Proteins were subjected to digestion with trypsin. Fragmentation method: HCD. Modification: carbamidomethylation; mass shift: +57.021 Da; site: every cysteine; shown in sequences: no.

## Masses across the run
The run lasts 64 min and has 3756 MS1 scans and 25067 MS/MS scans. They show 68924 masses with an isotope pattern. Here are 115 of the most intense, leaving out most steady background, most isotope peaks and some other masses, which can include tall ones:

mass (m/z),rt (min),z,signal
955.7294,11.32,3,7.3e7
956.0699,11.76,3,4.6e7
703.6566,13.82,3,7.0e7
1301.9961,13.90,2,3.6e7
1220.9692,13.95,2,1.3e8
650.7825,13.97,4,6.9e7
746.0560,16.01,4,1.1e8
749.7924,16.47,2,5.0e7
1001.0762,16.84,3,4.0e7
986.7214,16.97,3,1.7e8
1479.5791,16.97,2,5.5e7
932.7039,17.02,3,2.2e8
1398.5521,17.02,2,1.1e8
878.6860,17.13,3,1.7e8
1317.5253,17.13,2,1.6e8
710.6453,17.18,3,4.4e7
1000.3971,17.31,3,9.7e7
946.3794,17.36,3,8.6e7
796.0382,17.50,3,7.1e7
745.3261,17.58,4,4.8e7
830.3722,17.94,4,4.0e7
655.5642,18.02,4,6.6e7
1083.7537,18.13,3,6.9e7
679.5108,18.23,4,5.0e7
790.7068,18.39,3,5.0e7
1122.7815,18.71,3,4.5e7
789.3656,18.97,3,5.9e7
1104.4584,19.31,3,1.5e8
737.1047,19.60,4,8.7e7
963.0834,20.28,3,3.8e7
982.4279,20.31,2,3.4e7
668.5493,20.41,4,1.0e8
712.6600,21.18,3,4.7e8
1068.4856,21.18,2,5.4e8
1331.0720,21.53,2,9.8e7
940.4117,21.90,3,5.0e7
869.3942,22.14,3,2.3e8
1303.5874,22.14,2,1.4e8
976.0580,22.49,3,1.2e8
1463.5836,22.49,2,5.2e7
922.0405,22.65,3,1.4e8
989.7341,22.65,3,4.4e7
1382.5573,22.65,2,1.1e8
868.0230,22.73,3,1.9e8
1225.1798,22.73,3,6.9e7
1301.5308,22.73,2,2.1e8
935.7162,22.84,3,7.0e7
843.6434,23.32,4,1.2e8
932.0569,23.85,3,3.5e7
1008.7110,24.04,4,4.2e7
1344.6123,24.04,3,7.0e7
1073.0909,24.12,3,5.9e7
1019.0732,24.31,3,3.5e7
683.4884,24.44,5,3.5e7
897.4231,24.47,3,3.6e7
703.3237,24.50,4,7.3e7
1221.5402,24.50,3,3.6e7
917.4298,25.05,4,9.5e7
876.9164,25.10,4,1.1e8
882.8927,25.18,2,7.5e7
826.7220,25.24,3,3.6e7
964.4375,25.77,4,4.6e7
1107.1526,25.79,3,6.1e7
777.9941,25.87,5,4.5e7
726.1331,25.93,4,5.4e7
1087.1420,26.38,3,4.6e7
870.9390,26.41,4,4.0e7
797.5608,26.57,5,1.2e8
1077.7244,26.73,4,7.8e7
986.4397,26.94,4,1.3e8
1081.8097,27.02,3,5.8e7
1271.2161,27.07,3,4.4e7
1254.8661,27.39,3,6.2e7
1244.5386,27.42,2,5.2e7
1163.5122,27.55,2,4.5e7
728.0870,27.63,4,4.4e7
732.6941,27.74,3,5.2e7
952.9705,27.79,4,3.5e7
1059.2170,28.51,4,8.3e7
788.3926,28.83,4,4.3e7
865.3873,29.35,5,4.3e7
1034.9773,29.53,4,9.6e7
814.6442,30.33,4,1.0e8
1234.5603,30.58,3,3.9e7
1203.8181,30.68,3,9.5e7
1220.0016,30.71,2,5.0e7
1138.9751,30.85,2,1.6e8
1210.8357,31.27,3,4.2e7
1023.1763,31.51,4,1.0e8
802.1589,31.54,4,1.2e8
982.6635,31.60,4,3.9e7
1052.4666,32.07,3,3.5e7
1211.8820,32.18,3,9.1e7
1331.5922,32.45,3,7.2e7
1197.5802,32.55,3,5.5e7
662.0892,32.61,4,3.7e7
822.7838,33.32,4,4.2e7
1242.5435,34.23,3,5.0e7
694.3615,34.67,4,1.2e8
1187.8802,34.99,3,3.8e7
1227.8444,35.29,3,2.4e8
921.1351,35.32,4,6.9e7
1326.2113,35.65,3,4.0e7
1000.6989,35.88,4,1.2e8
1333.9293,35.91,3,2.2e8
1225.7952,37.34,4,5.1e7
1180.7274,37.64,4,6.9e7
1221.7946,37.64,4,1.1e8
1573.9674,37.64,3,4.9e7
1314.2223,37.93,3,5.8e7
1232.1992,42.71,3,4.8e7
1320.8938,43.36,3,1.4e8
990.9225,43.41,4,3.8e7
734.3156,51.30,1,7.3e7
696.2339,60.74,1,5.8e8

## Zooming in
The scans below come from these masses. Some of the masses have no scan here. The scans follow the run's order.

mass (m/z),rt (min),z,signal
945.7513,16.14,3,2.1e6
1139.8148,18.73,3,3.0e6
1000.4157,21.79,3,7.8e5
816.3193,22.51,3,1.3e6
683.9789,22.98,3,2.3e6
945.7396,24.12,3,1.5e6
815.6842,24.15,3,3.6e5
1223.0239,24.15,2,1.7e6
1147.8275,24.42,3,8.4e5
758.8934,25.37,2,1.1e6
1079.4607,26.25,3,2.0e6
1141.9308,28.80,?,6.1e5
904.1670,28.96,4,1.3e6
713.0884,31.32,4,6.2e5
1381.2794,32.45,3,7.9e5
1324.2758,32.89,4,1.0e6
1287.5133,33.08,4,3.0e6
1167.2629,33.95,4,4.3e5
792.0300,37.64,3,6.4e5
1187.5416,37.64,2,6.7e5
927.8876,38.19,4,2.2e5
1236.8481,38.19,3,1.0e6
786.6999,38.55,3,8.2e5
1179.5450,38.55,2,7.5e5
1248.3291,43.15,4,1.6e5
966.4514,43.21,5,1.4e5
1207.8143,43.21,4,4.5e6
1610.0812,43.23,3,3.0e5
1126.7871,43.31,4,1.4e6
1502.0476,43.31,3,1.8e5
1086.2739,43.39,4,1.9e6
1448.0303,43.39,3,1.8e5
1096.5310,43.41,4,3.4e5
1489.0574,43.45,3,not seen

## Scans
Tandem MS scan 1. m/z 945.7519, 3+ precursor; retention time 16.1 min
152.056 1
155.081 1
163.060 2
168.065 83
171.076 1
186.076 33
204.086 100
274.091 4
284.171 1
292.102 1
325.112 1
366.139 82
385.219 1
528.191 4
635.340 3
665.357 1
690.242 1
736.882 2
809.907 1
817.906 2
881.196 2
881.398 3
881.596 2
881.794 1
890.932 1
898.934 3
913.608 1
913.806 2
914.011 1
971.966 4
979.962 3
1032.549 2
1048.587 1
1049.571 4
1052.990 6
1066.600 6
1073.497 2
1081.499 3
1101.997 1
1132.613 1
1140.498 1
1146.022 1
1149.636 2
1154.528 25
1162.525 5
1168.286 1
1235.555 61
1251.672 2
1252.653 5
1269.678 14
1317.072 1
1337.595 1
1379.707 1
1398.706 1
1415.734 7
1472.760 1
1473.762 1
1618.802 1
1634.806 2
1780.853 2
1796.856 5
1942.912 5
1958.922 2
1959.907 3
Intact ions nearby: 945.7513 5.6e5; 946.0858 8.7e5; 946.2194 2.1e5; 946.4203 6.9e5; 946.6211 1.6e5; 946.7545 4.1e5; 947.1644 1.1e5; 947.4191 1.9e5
Peptide: QVIQNVTHK, glycosylated (about 1769 Da of glycan, composition uncertain) (90%)
Interpreted peaks:
* 204.086 = HexNAc oxonium
* 168.065 = HexNAc-2H2O oxonium
* 366.139 = HexHexNAc oxonium
* 186.076 = HexNAc-H2O oxonium
* 1269.678 = Y1
* 1415.734 = Y1+Fuc
* 1066.600 = Y0
* 1796.856 = Y4
* 528.191 = Hex2HexNAc oxonium
* 898.934 = Y4++
* 979.962 = Y5++
* 635.340 = Y1++
* 1958.922 = Y5
* 736.882 = Y2++
* 817.906 = Y3++
* 1634.806 = Y3
* 1618.802 = Y2+Fuc
* 1473.762 = Y2 isotope
* 385.219 = y_3
* 1472.760 = Y2
* 809.907 = Y2+Fuc++
* 284.171 = y_2
* 665.357 = b_6-NH3

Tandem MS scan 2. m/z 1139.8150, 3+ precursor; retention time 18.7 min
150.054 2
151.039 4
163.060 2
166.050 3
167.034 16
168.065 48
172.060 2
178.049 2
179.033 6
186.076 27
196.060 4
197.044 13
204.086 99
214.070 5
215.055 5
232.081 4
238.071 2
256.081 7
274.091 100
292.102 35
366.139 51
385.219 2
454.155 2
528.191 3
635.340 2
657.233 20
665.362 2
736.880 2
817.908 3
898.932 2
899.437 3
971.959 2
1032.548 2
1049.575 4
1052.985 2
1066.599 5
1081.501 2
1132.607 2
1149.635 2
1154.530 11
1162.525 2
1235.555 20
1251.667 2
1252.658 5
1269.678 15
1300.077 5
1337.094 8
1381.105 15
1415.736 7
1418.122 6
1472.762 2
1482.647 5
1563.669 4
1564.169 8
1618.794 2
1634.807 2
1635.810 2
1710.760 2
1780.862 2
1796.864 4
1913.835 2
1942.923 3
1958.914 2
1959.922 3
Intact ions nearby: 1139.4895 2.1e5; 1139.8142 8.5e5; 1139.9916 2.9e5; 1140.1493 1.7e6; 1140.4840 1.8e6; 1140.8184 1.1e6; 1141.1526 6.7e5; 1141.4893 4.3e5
Peptide: no reliable match

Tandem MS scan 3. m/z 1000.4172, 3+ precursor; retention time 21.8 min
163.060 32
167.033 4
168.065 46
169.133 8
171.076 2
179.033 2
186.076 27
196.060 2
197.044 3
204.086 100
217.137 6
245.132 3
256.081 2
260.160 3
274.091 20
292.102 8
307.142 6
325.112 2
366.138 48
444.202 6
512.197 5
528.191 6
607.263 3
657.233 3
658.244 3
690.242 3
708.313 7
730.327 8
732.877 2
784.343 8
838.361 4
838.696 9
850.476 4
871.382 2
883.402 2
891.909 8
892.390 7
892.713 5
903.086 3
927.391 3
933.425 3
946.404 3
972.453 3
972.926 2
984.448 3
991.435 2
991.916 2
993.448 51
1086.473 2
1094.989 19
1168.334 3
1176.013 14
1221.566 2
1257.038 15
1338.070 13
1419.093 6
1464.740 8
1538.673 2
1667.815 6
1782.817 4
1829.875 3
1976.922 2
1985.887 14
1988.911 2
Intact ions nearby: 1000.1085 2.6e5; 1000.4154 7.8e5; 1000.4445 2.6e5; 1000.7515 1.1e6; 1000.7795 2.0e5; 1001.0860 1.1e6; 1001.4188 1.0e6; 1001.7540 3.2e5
Peptide: LMSTEASQNITYHCK plus an N-glycan near 1216 Da; its composition is open (90%)
Interpreted peaks:
* 204.086 = HexNAc oxonium
* 993.448 = Y1++
* 366.138 = HexHexNAc oxonium
* 168.065 = HexNAc-2H2O oxonium
* 186.076 = HexNAc-H2O oxonium
* 1094.989 = Y2++
* 1257.038 = Y4++
* 1176.013 = Y3++
* 1985.887 = Y1
* 1338.070 = Y5++
* 838.696 = Y4+++ isotope
* 730.327 = b_13-NH3++
* 784.343 = Y3+++
* 891.909 = Y0++
* 708.313 = y_5
* 892.390 = Y5+++
* 444.202 = y_3
* 217.137 = a_2
* 307.142 = y_2
* 528.191 = Hex2HexNAc oxonium
* 838.361 = Y4+++
* 1782.817 = Y0
* 245.132 = b_2
* 607.263 = y_4
* 1221.566 = y_10
* 1538.673 = y_13

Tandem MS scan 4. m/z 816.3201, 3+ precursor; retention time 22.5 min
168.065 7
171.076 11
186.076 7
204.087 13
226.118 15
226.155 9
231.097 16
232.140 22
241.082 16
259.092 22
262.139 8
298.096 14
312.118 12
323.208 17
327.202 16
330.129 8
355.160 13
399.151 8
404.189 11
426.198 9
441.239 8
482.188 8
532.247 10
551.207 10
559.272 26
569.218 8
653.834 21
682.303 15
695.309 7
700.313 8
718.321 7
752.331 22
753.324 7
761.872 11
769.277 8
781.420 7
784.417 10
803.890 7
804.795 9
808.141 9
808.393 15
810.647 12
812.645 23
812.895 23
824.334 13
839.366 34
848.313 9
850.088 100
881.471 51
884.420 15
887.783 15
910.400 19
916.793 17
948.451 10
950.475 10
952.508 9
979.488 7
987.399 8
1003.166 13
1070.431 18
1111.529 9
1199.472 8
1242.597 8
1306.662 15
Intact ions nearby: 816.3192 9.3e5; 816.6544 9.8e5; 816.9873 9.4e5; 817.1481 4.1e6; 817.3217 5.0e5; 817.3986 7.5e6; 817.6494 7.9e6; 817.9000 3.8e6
Peptide: CHPGTGVDYTCECASGYQGDGR (99%)
Interpreted peaks:
* 839.366 = y_8
* 232.140 = y_2
* 752.331 = y_7
* 910.400 = y_9
* 1070.431 = y_10
* 298.096 = b_2
* 355.160 = b_7++
* 824.334 = b_8
* 810.647 = precursor-NH3+++
* 404.189 = y_4
* 532.247 = y_5
* 804.795 = b_14++
* 848.313 = b_15++
* 987.399 = b_9
* 1199.472 = y_11
* 769.277 = b_13++
* 695.309 = y_6
Likely also present: EEASTSLPTKPTQGASSASEPQEAPPKPAEDK [z=4] - b_2 259.092, y_2 262.139, b_3 330.129, y_5 559.272, b_7 718.321, y_7 784.417, y_8 881.471, y_9 952.508, y_12 1306.662

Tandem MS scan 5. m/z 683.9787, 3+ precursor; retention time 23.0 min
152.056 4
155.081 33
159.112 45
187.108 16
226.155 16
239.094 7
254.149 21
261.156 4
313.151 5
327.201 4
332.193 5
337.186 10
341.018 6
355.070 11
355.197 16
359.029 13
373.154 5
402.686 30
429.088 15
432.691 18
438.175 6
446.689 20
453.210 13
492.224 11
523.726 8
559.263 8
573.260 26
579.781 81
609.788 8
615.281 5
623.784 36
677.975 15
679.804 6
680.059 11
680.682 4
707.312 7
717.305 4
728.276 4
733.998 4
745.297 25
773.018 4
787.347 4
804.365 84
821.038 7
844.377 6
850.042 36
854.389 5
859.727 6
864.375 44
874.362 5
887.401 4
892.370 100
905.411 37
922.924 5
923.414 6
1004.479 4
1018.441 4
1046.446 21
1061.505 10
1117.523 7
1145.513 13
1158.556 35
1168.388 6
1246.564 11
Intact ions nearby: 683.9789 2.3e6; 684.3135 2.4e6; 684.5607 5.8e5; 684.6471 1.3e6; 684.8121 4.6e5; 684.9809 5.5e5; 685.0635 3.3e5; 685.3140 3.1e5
Peptide: ERQNCGFPGVTPSQCANK (99%)
Interpreted peaks:
* 892.370 = b_7
* 804.365 = y_7
* 579.781 = y_11++
* 864.375 = a_7
* 905.411 = y_8
* 623.784 = b_11++
* 1158.556 = y_11
* 155.081 = internal-PG
* 402.686 = y_7++
* 573.260 = b_10++
* 745.297 = b_6
* 1046.446 = b_9
* 254.149 = internal-PGV
* 446.689 = b_7++
* 355.197 = internal-PGVT
* 677.975 = precursor-H2O+++
* 453.210 = y_8++
* 1145.513 = b_10
* 1246.564 = b_11
* 492.224 = y_4
* 1061.505 = y_10
* 523.726 = b_9++
* 707.312 = y_6
* 1117.523 = a_10
* 438.175 = b_7-NH3++
* 332.193 = y_3
* 874.362 = b_7-H2O
* 373.154 = b_6++
* 313.151 = internal-PSQ
* 261.156 = y_2
* 717.305 = a_6
* 887.401 = y_8-H2O
* 1004.479 = y_9
* 728.276 = b_6-NH3

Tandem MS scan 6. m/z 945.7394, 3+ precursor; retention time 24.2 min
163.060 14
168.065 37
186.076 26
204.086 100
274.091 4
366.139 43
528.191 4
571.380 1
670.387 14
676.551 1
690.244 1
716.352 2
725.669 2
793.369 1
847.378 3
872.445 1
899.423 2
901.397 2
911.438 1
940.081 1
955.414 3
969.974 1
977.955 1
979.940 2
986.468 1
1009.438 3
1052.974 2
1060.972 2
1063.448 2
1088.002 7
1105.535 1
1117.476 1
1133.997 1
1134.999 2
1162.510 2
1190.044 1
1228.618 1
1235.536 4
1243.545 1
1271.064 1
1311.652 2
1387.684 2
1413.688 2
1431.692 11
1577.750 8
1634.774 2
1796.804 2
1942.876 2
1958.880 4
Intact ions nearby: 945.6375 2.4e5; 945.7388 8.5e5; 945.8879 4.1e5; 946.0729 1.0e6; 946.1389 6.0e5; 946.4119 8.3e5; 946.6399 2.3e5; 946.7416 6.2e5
Peptide: EN[+1606.5867]ISDPTSPLR (90%)
Interpreted peaks:
* 204.086 = HexNAc oxonium
* 366.139 = HexHexNAc oxonium
* 168.065 = HexNAc-2H2O oxonium
* 186.076 = HexNAc-H2O oxonium
* 670.387 = y_6
* 1431.692 = Y1
* 1577.750 = Y1+Fuc
* 1958.880 = Y4
* 528.191 = Hex2HexNAc oxonium
* 979.940 = Y4++
* 1796.804 = Y3
* 1634.774 = Y2
* 1060.972 = Y5++
* 716.352 = Y1++
* 1228.618 = Y0
* 872.445 = y_8

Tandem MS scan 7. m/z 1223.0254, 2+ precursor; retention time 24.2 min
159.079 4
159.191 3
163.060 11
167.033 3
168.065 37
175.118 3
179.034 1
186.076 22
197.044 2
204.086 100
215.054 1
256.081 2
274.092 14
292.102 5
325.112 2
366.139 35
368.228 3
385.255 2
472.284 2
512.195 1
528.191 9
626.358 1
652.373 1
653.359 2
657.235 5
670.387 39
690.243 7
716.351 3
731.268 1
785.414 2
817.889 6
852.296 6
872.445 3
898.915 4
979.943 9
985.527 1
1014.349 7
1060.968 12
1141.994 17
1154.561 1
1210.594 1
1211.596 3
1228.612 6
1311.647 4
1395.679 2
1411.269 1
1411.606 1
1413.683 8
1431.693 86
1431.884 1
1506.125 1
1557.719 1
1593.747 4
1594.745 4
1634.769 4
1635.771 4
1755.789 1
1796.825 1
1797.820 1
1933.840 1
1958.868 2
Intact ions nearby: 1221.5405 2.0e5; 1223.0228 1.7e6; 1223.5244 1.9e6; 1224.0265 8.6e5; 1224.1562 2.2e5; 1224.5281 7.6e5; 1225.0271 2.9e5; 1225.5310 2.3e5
Peptide: ENISDPTSPLR with an N-glycan of about 1216 Da, composition not settled (90%)
Interpreted peaks:
* 204.086 = HexNAc oxonium
* 1431.693 = Y1
* 670.387 = y_6
* 168.065 = HexNAc-2H2O oxonium
* 366.139 = HexHexNAc oxonium
* 186.076 = HexNAc-H2O oxonium
* 1060.968 = Y5++
* 979.943 = Y4++
* 528.191 = Hex2HexNAc oxonium
* 1228.612 = Y0
* 817.889 = Y2++
* 898.915 = Y3++
* 1635.771 = Y2 isotope
* 1634.769 = Y2
* 872.445 = y_8
* 716.351 = Y1++
* 175.118 = y_1
* 368.228 = y_3-NH3
* 385.255 = y_3
* 653.359 = y_6-NH3
* 785.414 = y_7
* 1958.868 = Y4
* 472.284 = y_4
* 1797.820 = Y3 isotope
* 985.527 = y_9
* 652.373 = y_6-H2O
* 1796.825 = Y3

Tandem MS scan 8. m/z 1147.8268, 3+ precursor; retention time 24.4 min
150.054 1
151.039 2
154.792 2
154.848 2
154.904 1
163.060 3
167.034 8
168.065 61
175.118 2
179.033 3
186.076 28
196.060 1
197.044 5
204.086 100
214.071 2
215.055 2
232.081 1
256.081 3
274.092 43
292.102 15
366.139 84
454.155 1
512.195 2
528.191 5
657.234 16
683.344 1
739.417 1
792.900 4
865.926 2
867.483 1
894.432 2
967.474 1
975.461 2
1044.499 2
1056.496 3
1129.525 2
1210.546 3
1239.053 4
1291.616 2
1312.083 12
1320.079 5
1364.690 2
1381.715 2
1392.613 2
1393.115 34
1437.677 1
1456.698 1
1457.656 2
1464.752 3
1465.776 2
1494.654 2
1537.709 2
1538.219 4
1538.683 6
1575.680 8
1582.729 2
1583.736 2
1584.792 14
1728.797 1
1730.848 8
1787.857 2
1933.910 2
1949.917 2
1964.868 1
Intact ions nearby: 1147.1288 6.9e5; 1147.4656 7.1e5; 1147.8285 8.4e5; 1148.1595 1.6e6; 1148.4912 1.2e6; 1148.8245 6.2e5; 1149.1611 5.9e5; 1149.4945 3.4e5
Peptide: DN[+2059.7349]ATLQATLHAAR (90%)
Interpreted peaks:
* 204.086 = HexNAc oxonium
* 366.139 = HexHexNAc oxonium
* 168.065 = HexNAc-2H2O oxonium
* 274.092 = NeuAc-H2O oxonium
* 186.076 = HexNAc-H2O oxonium
* 657.234 = HexHexNAcNeuAc oxonium
* 292.102 = NeuAc oxonium
* 1584.792 = Y1
* 1730.848 = Y1+Fuc
* 528.191 = Hex2HexNAc oxonium
* 792.900 = Y1++
* 1056.496 = Y4++
* 1787.857 = Y2
* 1381.715 = Y0
* 975.461 = Y3++
* 1933.910 = Y2+Fuc
* 894.432 = Y2++
* 512.195 = HexHexNAcFuc oxonium
* 175.118 = y_1
* 1949.917 = Y3
* 865.926 = Y1+Fuc++
* 867.483 = y_8
* 739.417 = y_7
* 967.474 = Y2+Fuc++

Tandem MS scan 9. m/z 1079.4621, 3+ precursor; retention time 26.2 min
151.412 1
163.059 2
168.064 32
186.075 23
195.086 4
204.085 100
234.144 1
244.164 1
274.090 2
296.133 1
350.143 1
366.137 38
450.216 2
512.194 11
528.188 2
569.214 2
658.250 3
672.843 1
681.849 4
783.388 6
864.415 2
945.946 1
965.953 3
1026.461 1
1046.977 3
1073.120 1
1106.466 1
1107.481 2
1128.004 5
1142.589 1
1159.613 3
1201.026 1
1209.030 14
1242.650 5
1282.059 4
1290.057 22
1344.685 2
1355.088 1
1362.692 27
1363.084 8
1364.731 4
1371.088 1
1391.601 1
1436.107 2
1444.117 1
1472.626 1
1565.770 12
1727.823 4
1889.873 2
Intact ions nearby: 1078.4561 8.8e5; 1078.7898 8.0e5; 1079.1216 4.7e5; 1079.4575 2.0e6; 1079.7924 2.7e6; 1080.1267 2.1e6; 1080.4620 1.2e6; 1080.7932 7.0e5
Peptide: GHTLTLNFTR plus an N-glycan near 2077 Da; its composition is open (90%)
Interpreted peaks:
* 204.085 = HexNAc oxonium
* 366.137 = HexHexNAc oxonium
* 168.064 = HexNAc-2H2O oxonium
* 1362.692 = Y1
* 186.075 = HexNAc-H2O oxonium
* 1565.770 = Y2
* 512.194 = HexHexNAcFuc oxonium
* 783.388 = Y2++
* 681.849 = Y1++
* 1727.823 = Y3
* 195.086 = b_2
* 1159.613 = Y0
* 528.188 = Hex2HexNAc oxonium
* 864.415 = Y3++
* 1889.873 = Y4
* 296.133 = b_3
* 1026.461 = Y5++

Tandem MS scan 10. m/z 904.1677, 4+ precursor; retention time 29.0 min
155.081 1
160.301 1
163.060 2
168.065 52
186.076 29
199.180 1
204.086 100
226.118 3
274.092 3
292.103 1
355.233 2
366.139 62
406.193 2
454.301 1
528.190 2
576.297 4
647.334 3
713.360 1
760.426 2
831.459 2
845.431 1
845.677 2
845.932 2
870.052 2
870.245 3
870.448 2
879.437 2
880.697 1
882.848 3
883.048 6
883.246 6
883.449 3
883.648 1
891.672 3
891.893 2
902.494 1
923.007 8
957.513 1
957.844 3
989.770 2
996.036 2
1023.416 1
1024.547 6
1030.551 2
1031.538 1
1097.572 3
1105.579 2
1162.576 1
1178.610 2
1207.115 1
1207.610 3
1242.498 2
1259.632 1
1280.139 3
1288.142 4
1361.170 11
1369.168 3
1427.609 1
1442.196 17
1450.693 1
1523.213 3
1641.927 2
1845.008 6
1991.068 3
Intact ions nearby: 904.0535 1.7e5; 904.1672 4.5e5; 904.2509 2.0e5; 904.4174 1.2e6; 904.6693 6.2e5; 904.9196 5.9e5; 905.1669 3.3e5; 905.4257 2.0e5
Peptide: unknown

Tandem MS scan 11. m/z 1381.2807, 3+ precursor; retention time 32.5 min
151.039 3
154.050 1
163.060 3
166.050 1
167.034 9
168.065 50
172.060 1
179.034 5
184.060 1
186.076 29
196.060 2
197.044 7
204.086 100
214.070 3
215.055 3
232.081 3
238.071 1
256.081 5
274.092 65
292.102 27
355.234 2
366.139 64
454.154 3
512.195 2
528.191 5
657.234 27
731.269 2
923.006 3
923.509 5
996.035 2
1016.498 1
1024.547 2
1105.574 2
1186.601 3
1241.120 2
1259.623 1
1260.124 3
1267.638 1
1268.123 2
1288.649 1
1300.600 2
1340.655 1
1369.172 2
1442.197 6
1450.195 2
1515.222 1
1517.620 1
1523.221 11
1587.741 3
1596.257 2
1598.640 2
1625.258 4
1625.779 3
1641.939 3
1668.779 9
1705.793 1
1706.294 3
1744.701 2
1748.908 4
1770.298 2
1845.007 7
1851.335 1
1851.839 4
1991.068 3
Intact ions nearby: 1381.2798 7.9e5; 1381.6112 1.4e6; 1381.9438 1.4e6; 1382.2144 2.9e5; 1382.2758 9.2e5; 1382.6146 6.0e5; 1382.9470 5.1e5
Peptide: unknown

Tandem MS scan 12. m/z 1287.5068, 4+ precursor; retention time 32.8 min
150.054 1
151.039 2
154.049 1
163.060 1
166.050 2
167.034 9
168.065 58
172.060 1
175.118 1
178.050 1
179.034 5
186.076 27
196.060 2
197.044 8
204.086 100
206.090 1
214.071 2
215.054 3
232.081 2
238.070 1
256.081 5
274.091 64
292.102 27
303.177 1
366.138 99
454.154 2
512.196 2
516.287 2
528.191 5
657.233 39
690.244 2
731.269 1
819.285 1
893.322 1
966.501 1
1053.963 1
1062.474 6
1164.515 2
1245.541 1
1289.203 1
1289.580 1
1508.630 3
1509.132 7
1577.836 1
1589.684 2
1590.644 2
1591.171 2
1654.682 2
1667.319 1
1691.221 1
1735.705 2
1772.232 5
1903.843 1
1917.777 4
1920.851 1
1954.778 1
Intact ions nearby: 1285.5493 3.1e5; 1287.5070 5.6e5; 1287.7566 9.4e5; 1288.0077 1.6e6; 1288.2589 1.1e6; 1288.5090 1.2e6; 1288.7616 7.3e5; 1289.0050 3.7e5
Peptide: QNQCFYNSSYLNVQR with an N-glycan of about 3226 Da, composition not settled (90%)
Interpreted peaks:
* 204.086 = HexNAc oxonium
* 366.138 = HexHexNAc oxonium
* 274.091 = NeuAc-H2O oxonium
* 168.065 = HexNAc-2H2O oxonium
* 657.233 = HexHexNAcNeuAc oxonium
* 186.076 = HexNAc-H2O oxonium
* 292.102 = NeuAc oxonium
* 1062.474 = Y1++
* 528.191 = Hex2HexNAc oxonium
* 516.287 = y_4
* 966.501 = y_8
* 303.177 = y_2
* 175.118 = y_1
* 1920.851 = Y0

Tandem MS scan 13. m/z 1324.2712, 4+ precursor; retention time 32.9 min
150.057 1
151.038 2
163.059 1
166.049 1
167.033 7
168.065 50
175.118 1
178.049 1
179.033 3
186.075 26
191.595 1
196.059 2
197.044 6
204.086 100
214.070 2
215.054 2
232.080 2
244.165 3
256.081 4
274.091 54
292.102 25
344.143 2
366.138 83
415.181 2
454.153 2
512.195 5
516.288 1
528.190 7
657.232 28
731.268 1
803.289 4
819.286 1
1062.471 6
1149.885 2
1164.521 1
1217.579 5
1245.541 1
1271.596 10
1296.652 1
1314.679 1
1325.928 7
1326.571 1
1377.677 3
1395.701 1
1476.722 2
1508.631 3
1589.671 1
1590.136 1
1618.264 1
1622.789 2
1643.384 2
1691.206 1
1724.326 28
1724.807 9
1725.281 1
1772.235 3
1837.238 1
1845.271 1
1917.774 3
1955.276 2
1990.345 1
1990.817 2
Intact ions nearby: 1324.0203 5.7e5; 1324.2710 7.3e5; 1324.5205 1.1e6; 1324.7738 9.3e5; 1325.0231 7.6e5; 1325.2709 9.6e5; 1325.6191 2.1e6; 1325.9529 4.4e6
Peptide: none found

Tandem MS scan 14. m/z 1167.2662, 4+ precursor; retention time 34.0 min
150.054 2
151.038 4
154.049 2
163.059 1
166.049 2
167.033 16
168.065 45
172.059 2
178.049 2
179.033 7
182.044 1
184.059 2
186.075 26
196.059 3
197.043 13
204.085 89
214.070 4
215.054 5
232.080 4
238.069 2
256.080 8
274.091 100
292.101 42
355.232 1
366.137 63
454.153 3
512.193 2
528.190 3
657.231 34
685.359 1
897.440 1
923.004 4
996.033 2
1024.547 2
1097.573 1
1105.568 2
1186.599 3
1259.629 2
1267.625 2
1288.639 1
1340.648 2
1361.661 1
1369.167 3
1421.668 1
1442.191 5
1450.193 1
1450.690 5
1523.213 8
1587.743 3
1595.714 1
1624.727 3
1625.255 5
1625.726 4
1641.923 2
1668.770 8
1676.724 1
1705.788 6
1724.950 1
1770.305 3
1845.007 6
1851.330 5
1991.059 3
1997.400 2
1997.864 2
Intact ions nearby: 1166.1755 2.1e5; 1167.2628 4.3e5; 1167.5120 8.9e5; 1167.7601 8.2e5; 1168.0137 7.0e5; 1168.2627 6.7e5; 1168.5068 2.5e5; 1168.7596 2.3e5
Peptide: unassigned

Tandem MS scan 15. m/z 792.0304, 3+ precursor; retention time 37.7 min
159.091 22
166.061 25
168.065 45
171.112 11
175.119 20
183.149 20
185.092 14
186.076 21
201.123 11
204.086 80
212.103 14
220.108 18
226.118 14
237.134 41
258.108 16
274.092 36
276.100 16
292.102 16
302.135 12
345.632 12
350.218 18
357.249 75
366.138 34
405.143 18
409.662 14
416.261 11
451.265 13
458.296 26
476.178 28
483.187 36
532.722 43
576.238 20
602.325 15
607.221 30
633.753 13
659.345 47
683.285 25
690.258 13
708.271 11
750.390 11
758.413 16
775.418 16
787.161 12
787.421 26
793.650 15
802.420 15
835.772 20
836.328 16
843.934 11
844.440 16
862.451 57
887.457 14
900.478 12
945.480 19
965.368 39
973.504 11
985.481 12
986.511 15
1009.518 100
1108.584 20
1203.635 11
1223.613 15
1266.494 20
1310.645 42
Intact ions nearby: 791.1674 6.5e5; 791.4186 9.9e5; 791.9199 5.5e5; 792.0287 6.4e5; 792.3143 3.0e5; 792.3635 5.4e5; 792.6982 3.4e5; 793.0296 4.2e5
Peptide: M[+15.9949]QEAMTQEVSDVFSDTTTPIK (99%)
Interpreted peaks:
* 1009.518 = y_9
* 357.249 = y_3
* 862.451 = y_8
* 1310.645 = y_12
* 965.368 = b_8
* 607.221 = b_5
* 476.178 = b_4
* 458.296 = y_4
* 1266.494 = b_11
* 1108.584 = y_10
* 405.143 = b_3
* 276.100 = b_2
* 836.328 = b_7
* 844.440 = y_8-H2O
* 775.418 = y_7
* 1223.613 = y_11
* 212.103 = b_2-CH4SO
* 690.258 = b_6-H2O
* 985.481 = y_18++
* 302.135 = internal-VSD
* 708.271 = b_6

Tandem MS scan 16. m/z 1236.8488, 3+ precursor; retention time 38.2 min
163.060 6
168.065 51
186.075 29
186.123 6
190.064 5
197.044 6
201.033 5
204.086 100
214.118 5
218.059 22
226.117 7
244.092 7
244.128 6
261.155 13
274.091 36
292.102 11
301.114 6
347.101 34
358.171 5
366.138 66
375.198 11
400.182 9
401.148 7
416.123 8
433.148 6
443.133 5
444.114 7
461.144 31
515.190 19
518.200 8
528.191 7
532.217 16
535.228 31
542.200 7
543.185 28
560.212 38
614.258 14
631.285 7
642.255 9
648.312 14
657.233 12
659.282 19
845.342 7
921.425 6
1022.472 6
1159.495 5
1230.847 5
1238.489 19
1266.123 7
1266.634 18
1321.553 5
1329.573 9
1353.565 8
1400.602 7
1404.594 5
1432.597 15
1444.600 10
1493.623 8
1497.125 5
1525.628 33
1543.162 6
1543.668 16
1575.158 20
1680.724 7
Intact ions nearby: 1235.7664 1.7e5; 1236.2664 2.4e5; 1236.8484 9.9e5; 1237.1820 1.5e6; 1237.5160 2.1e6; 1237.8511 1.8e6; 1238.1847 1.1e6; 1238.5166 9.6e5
Peptide: CGENVVGEGTGCTAM[+15.9949]DQVFHVDCFTCIICNNK (99%)
Interpreted peaks:
* 560.212 = b_5
* 347.101 = b_3
* 1525.628 = y_26++
* 461.144 = b_4
* 535.228 = y_4
* 543.185 = b_5-NH3
* 218.059 = b_2
* 1575.158 = y_27++
* 659.282 = b_6
* 532.217 = a_5
* 1543.668 = y_12
* 1432.597 = y_24++
* 648.312 = y_5
* 261.155 = y_2
* 375.198 = y_3
* 1444.600 = y_11
* 642.255 = b_6-NH3
* 1329.573 = y_10
* 400.182 = internal-GENV
* 1493.623 = y_26-CH4SO++
* 1353.565 = y_22++
* 518.200 = y_4-NH3
* 444.114 = b_4-NH3
* 1400.602 = y_24-CH4SO++
* 244.092 = internal-EN
* 845.342 = b_8
* 631.285 = y_5-NH3
* 1680.724 = y_13
* 542.200 = b_5-H2O
* 1543.162 = y_27-CH4SO++
* 186.123 = internal-NV-CO
* 1022.472 = y_8
* 921.425 = y_7
* 301.114 = internal-GEN
* 244.128 = y_2-NH3
* 433.148 = a_4
* 1497.125 = y_25++
* 1230.847 = precursor-H2O+++
* 443.133 = b_4-H2O
* 190.064 = a_2
* 358.171 = y_3-NH3
* 214.118 = internal-NV

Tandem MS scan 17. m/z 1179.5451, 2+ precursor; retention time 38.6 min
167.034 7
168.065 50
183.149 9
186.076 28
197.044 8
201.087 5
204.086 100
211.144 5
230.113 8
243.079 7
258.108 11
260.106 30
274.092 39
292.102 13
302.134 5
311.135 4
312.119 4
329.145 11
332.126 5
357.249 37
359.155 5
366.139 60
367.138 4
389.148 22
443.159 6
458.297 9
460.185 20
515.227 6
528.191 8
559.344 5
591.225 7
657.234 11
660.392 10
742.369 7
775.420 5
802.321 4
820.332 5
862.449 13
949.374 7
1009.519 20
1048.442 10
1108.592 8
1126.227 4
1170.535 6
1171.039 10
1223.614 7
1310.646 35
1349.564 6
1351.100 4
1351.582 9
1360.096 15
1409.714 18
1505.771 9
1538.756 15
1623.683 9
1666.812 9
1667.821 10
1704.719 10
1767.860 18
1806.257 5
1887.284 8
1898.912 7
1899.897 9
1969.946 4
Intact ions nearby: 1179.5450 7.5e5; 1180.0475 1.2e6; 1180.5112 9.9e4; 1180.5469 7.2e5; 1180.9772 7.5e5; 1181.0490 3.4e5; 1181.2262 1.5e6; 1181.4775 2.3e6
Relative to scan 15, this peptide measures about 15.99 Da lighter. Recurring here: that scan's y_3, y_4, y_7, y_8, y_9, y_10, y_11 and y_12. Moved by the same mass: that scan's b_2 to 260.106, b_3 to 389.148, b_4 to 460.185, b_5 to 591.225, b_7 to 820.332.
Peptide: MQEAMTQEVSDVFSDTTTPIK (99%)
Interpreted peaks:
* 357.249 = y_3
* 1310.646 = y_12
* 260.106 = b_2
* 389.148 = b_3
* 460.185 = b_4
* 1009.519 = y_9
* 1767.860 = y_16
* 1409.714 = y_13
* 1538.756 = y_14
* 862.449 = y_8
* 329.145 = internal-QEA
* 258.108 = internal-QE
* 1171.039 = precursor-NH3++
* 660.392 = y_6
* 1048.442 = b_9
* 1667.821 = y_15 isotope
* 183.149 = internal-PI-CO
* 458.297 = y_4
* 1666.812 = y_15
* 1108.592 = y_10
* 230.113 = internal-TQ
* 1223.614 = y_11
* 949.374 = b_8
* 243.079 = b_2-NH3
* 591.225 = b_5
* 1898.912 = y_17
* 1349.564 = b_12
* 1170.535 = precursor-H2O++
* 443.159 = b_4-NH3
* 211.144 = internal-PI
* 820.332 = b_7
* 201.087 = internal-EA
* 332.126 = internal-EAM
* 302.134 = internal-VSD
* 559.344 = y_5
* 359.155 = internal-TQE
* 775.420 = y_7
* 1969.946 = y_18
* 802.321 = b_7-H2O
* 311.135 = internal-QEA-H2O

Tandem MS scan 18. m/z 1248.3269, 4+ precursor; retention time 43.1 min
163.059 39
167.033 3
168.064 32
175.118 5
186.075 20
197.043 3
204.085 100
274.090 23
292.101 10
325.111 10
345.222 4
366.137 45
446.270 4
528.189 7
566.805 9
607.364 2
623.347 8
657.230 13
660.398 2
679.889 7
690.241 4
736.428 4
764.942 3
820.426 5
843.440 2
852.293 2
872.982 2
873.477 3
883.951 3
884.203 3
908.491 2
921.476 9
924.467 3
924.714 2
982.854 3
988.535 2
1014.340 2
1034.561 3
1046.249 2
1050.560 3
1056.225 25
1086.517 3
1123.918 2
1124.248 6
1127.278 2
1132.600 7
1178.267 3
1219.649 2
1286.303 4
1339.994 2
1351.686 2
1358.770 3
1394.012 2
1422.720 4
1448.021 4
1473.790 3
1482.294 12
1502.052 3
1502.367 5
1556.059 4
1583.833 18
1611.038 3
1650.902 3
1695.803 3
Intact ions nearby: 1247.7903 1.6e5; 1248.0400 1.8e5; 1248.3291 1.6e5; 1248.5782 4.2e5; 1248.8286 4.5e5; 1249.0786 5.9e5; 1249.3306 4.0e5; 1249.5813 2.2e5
Peptide: LSLHRPALEDLLLGSEANLTCTLTGLR plus an N-glycan near 2027 Da; its composition is open (90%)
Interpreted peaks:
* 204.085 = HexNAc oxonium
* 366.137 = HexHexNAc oxonium
* 168.064 = HexNAc-2H2O oxonium
* 1056.225 = Y1+++
* 186.075 = HexNAc-H2O oxonium
* 1583.833 = Y1++
* 1482.294 = Y0++
* 921.476 = y_8
* 566.805 = b_10++
* 623.347 = b_11++
* 679.889 = b_12++
* 1132.600 = b_10
* 528.189 = Hex2HexNAc oxonium
* 1124.248 = Y2+++ isotope
* 175.118 = y_1
* 820.426 = y_7
* 345.222 = y_3
* 736.428 = b_13++
* 446.270 = y_4
* 1358.770 = b_12
* 764.942 = b_14++
* 873.477 = b_16++ isotope
* 1034.561 = y_9
* 872.982 = b_16++
* 660.398 = y_6
* 908.491 = b_17++
* 607.364 = b_5
* 988.535 = Y0+++
* 1123.918 = Y2+++
* 1219.649 = y_11

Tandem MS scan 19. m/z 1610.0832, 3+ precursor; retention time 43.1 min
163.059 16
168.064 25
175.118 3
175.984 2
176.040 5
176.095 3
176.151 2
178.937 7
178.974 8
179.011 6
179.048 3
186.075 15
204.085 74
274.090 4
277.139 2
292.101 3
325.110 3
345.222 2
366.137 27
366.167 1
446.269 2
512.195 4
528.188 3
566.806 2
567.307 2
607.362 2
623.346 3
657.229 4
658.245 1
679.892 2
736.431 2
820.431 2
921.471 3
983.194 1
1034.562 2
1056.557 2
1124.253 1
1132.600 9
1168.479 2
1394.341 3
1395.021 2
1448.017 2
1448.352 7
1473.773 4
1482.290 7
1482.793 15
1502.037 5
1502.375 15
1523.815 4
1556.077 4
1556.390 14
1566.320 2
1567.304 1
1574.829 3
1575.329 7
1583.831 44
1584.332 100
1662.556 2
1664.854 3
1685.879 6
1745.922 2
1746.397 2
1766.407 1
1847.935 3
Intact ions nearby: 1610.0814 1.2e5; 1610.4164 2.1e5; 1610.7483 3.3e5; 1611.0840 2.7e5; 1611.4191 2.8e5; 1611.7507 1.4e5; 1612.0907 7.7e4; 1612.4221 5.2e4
Peptide: LSLHRPALEDLLLGSEANLTCTLTGLR plus an N-glycan near 1865 Da; its composition is open (90%)
Interpreted peaks:
* 1584.332 = Y1++ isotope
* 204.085 = HexNAc oxonium
* 1583.831 = Y1++
* 366.137 = HexHexNAc oxonium
* 168.064 = HexNAc-2H2O oxonium
* 186.075 = HexNAc-H2O oxonium
* 1482.793 = Y0++ isotope
* 1132.600 = b_10
* 1482.290 = Y0++
* 921.471 = y_8
* 175.118 = y_1
* 623.346 = b_11++
* 528.188 = Hex2HexNAc oxonium
* 607.362 = b_5
* 567.307 = b_10++ isotope
* 820.431 = y_7
* 446.269 = y_4
* 566.806 = b_10++
* 345.222 = y_3
* 679.892 = b_12++
* 1034.562 = y_9
* 736.431 = b_13++
* 1766.407 = Y3++

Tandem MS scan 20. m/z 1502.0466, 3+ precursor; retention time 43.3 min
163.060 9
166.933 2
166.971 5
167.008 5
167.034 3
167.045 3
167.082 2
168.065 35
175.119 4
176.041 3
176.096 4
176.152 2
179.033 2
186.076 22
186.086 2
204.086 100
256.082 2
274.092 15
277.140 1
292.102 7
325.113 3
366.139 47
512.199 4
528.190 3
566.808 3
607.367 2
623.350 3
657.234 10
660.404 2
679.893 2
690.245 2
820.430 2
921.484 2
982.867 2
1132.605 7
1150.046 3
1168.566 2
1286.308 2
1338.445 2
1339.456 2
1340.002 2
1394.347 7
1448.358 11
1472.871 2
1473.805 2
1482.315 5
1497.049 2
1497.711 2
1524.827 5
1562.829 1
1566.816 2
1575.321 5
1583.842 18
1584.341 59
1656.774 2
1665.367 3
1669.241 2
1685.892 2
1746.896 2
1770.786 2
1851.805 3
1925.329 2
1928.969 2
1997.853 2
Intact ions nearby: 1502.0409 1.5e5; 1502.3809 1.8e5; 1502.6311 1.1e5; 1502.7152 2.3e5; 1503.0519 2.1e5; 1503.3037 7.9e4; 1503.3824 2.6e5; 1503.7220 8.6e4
Peptide: LSLHRPALEDLLLGSEANLTCTLTGLR with an N-glycan of about 1541 Da, composition not settled (90%)
Interpreted peaks:
* 204.086 = HexNAc oxonium
* 1584.341 = Y1++ isotope
* 366.139 = HexHexNAc oxonium
* 168.065 = HexNAc-2H2O oxonium
* 186.076 = HexNAc-H2O oxonium
* 1583.842 = Y1++
* 1132.605 = b_10
* 1482.315 = Y0++
* 175.119 = y_1
* 623.350 = b_11++
* 566.808 = b_10++
* 528.190 = Hex2HexNAc oxonium
* 820.430 = y_7
* 679.893 = b_12++
* 607.367 = b_5
* 921.484 = y_8
* 186.086 = internal-AN
* 660.404 = y_6

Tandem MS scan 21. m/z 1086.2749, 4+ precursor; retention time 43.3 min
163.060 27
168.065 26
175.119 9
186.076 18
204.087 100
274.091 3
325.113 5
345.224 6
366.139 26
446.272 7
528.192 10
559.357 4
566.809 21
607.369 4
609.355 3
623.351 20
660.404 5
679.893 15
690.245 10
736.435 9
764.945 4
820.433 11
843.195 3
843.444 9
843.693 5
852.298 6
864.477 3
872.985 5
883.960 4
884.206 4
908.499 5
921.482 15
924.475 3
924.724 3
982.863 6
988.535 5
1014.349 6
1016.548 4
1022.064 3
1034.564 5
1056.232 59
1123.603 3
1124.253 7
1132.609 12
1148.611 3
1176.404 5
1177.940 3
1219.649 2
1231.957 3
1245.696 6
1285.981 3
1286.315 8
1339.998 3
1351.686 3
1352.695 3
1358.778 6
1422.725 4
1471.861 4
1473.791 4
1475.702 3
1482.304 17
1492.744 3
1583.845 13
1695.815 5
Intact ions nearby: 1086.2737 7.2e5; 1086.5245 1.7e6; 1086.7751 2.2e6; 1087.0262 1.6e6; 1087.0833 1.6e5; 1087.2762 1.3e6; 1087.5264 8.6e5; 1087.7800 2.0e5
Peptide: LSLHRPALEDLLLGSEAN[+1378.4757]LTCTLTGLR (90%)
Interpreted peaks:
* 204.087 = HexNAc oxonium
* 1056.232 = Y1+++
* 168.065 = HexNAc-2H2O oxonium
* 366.139 = HexHexNAc oxonium
* 566.809 = b_10++
* 623.351 = b_11++
* 186.076 = HexNAc-H2O oxonium
* 1482.304 = Y0++
* 921.482 = y_8
* 679.893 = b_12++
* 1583.845 = Y1++
* 1132.609 = b_10
* 820.433 = y_7
* 528.192 = Hex2HexNAc oxonium
* 175.119 = y_1
* 843.444 = Y2++++ isotope
* 736.435 = b_13++
* 1286.315 = Y5+++ isotope
* 446.272 = y_4
* 345.224 = y_3
* 1245.696 = b_11
* 1358.778 = b_12
* 1034.564 = y_9
* 988.535 = Y0+++
* 843.693 = Y2++++ 2nd isotope
* 908.499 = b_17++
* 872.985 = b_16++
* 660.404 = y_6
* 764.945 = b_14++
* 607.369 = b_5
* 1016.548 = y_9-H2O
* 1471.861 = b_13
* 559.357 = y_5
* 1492.744 = y_14
* 864.477 = b_16-NH3++
* 1475.702 = y_14-NH3
* 843.195 = Y2++++
* 1022.064 = b_19++
* 1177.940 = Y3+++
* 1231.957 = Y4+++
* 1148.611 = y_10
* 1285.981 = Y5+++
* 1219.649 = y_11

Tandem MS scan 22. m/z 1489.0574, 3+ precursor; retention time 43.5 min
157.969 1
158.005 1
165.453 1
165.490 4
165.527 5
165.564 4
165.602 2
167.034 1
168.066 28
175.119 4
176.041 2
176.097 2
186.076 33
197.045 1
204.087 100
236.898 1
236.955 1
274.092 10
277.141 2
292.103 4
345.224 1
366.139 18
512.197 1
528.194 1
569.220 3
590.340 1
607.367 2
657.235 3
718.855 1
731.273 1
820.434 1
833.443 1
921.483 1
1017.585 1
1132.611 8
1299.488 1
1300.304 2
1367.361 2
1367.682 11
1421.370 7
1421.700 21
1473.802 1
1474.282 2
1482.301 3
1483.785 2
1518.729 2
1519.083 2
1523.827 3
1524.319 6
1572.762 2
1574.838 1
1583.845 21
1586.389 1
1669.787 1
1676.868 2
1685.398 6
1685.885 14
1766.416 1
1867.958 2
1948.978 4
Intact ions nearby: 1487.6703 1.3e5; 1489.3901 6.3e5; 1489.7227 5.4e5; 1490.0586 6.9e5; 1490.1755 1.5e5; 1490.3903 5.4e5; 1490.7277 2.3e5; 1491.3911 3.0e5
Peptide: LSLHRPALEDLLLGSEANLTCTLTGLR plus an N-glycan near 1502 Da; its composition is open (90%)
Interpreted peaks:
* 204.087 = HexNAc oxonium
* 186.076 = HexNAc-H2O oxonium
* 168.066 = HexNAc-2H2O oxonium
* 1583.845 = Y1++
* 366.139 = HexHexNAc oxonium
* 1132.611 = b_10
* 175.119 = y_1
* 1482.301 = Y0++
* 607.367 = b_5
* 921.483 = y_8
* 590.340 = b_5-NH3
* 1017.585 = b_9
* 820.434 = y_7
* 528.194 = Hex2HexNAc oxonium
* 345.224 = y_3
* 1766.416 = Y3++

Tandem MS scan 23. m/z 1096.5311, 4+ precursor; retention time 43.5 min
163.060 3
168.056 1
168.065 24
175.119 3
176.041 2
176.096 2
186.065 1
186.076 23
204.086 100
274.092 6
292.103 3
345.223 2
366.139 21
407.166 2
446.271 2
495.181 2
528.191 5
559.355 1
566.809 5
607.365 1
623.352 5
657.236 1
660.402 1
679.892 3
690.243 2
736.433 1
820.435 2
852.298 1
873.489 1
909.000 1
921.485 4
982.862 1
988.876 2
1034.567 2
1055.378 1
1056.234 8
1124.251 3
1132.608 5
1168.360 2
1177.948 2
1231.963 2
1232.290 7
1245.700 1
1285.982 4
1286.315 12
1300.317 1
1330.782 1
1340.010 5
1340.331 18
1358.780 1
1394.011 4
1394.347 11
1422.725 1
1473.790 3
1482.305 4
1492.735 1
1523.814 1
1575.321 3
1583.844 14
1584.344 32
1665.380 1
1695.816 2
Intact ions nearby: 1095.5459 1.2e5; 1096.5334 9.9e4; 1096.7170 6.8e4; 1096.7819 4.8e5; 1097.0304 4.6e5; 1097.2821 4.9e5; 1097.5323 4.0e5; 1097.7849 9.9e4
Peptide: LSLHRPALEDLLLGSEANLTCTLTGLR plus an N-glycan near 1420 Da; its composition is open (90%)
Interpreted peaks:
* 204.086 = HexNAc oxonium
* 1584.344 = Y1++ isotope
* 168.065 = HexNAc-2H2O oxonium
* 186.076 = HexNAc-H2O oxonium
* 366.139 = HexHexNAc oxonium
* 1583.844 = Y1++
* 1286.315 = Y5+++ isotope
* 1056.234 = Y1+++
* 1232.290 = Y4+++ isotope
* 566.809 = b_10++
* 528.191 = Hex2HexNAc oxonium
* 1132.608 = b_10
* 623.352 = b_11++
* 1482.305 = Y0++
* 921.485 = y_8
* 1285.982 = Y5+++
* 175.119 = y_1
* 679.892 = b_12++
* 1231.963 = Y4+++
* 820.435 = y_7
* 446.271 = y_4
* 345.223 = y_3
* 1177.948 = Y3+++
* 1034.567 = y_9
* 607.365 = b_5
* 736.433 = b_13++
* 660.402 = y_6
* 1245.700 = b_11
* 1492.735 = y_14
* 1330.782 = a_12
* 559.355 = y_5
* 1358.780 = b_12

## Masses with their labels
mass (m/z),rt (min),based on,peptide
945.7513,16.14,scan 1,"QVIQNVTHK with an N-glycan of about 1769 Da, composition not settled"
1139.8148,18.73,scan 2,unknown
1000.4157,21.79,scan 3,LMSTEASQNITYHCK carrying about 1216 Da of N-glycan of unsettled composition
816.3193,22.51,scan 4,CHPGTGVDYTCECASGYQGDGR
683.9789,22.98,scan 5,ERQNCGFPGVTPSQCANK
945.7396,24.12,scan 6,EN[+1606.5867]ISDPTSPLR
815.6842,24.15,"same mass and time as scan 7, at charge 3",ENISDPTSPLR plus an N-glycan near 1216 Da; its composition is open
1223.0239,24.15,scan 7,ENISDPTSPLR carrying about 1216 Da of N-glycan of unsettled composition
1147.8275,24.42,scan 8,DN[+2059.7349]ATLQATLHAAR
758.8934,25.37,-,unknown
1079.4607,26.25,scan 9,GHTLTLNFTR plus an N-glycan near 2077 Da; its composition is open
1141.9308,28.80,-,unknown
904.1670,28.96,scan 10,unknown
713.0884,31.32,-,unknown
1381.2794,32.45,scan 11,unknown
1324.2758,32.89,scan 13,unknown
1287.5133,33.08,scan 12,QNQCFYNSSYLNVQR carrying about 3226 Da of N-glycan of unsettled composition
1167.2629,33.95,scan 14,unknown
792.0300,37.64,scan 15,M[+15.9949]QEAMTQEVSDVFSDTTTPIK
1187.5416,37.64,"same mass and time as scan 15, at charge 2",M[+15.9949]QEAMTQEVSDVFSDTTTPIK
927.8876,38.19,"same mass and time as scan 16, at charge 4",CGENVVGEGTGCTAM[+15.9949]DQVFHVDCFTCIICNNK
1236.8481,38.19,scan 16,CGENVVGEGTGCTAM[+15.9949]DQVFHVDCFTCIICNNK
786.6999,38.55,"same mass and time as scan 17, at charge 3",MQEAMTQEVSDVFSDTTTPIK
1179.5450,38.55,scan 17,MQEAMTQEVSDVFSDTTTPIK
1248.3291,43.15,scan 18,"LSLHRPALEDLLLGSEANLTCTLTGLR, glycosylated (about 2027 Da of glycan, composition uncertain)"
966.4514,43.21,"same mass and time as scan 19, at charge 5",LSLHRPALEDLLLGSEANLTCTLTGLR carrying about 1865 Da of N-glycan of unsettled composition
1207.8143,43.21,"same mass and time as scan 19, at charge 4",LSLHRPALEDLLLGSEANLTCTLTGLR plus an N-glycan near 1865 Da; its composition is open
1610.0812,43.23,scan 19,LSLHRPALEDLLLGSEANLTCTLTGLR plus an N-glycan near 1865 Da; its composition is open
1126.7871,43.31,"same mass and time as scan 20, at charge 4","LSLHRPALEDLLLGSEANLTCTLTGLR with an N-glycan of about 1541 Da, composition not settled"
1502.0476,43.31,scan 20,"LSLHRPALEDLLLGSEANLTCTLTGLR with an N-glycan of about 1541 Da, composition not settled"
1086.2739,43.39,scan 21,LSLHRPALEDLLLGSEAN[+1378.4757]LTCTLTGLR
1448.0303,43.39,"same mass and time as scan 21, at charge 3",LSLHRPALEDLLLGSEAN[+1378.4757]LTCTLTGLR
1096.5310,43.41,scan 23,LSLHRPALEDLLLGSEANLTCTLTGLR carrying about 1420 Da of N-glycan of unsettled composition
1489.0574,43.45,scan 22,"LSLHRPALEDLLLGSEANLTCTLTGLR, glycosylated (about 1502 Da of glycan, composition uncertain)"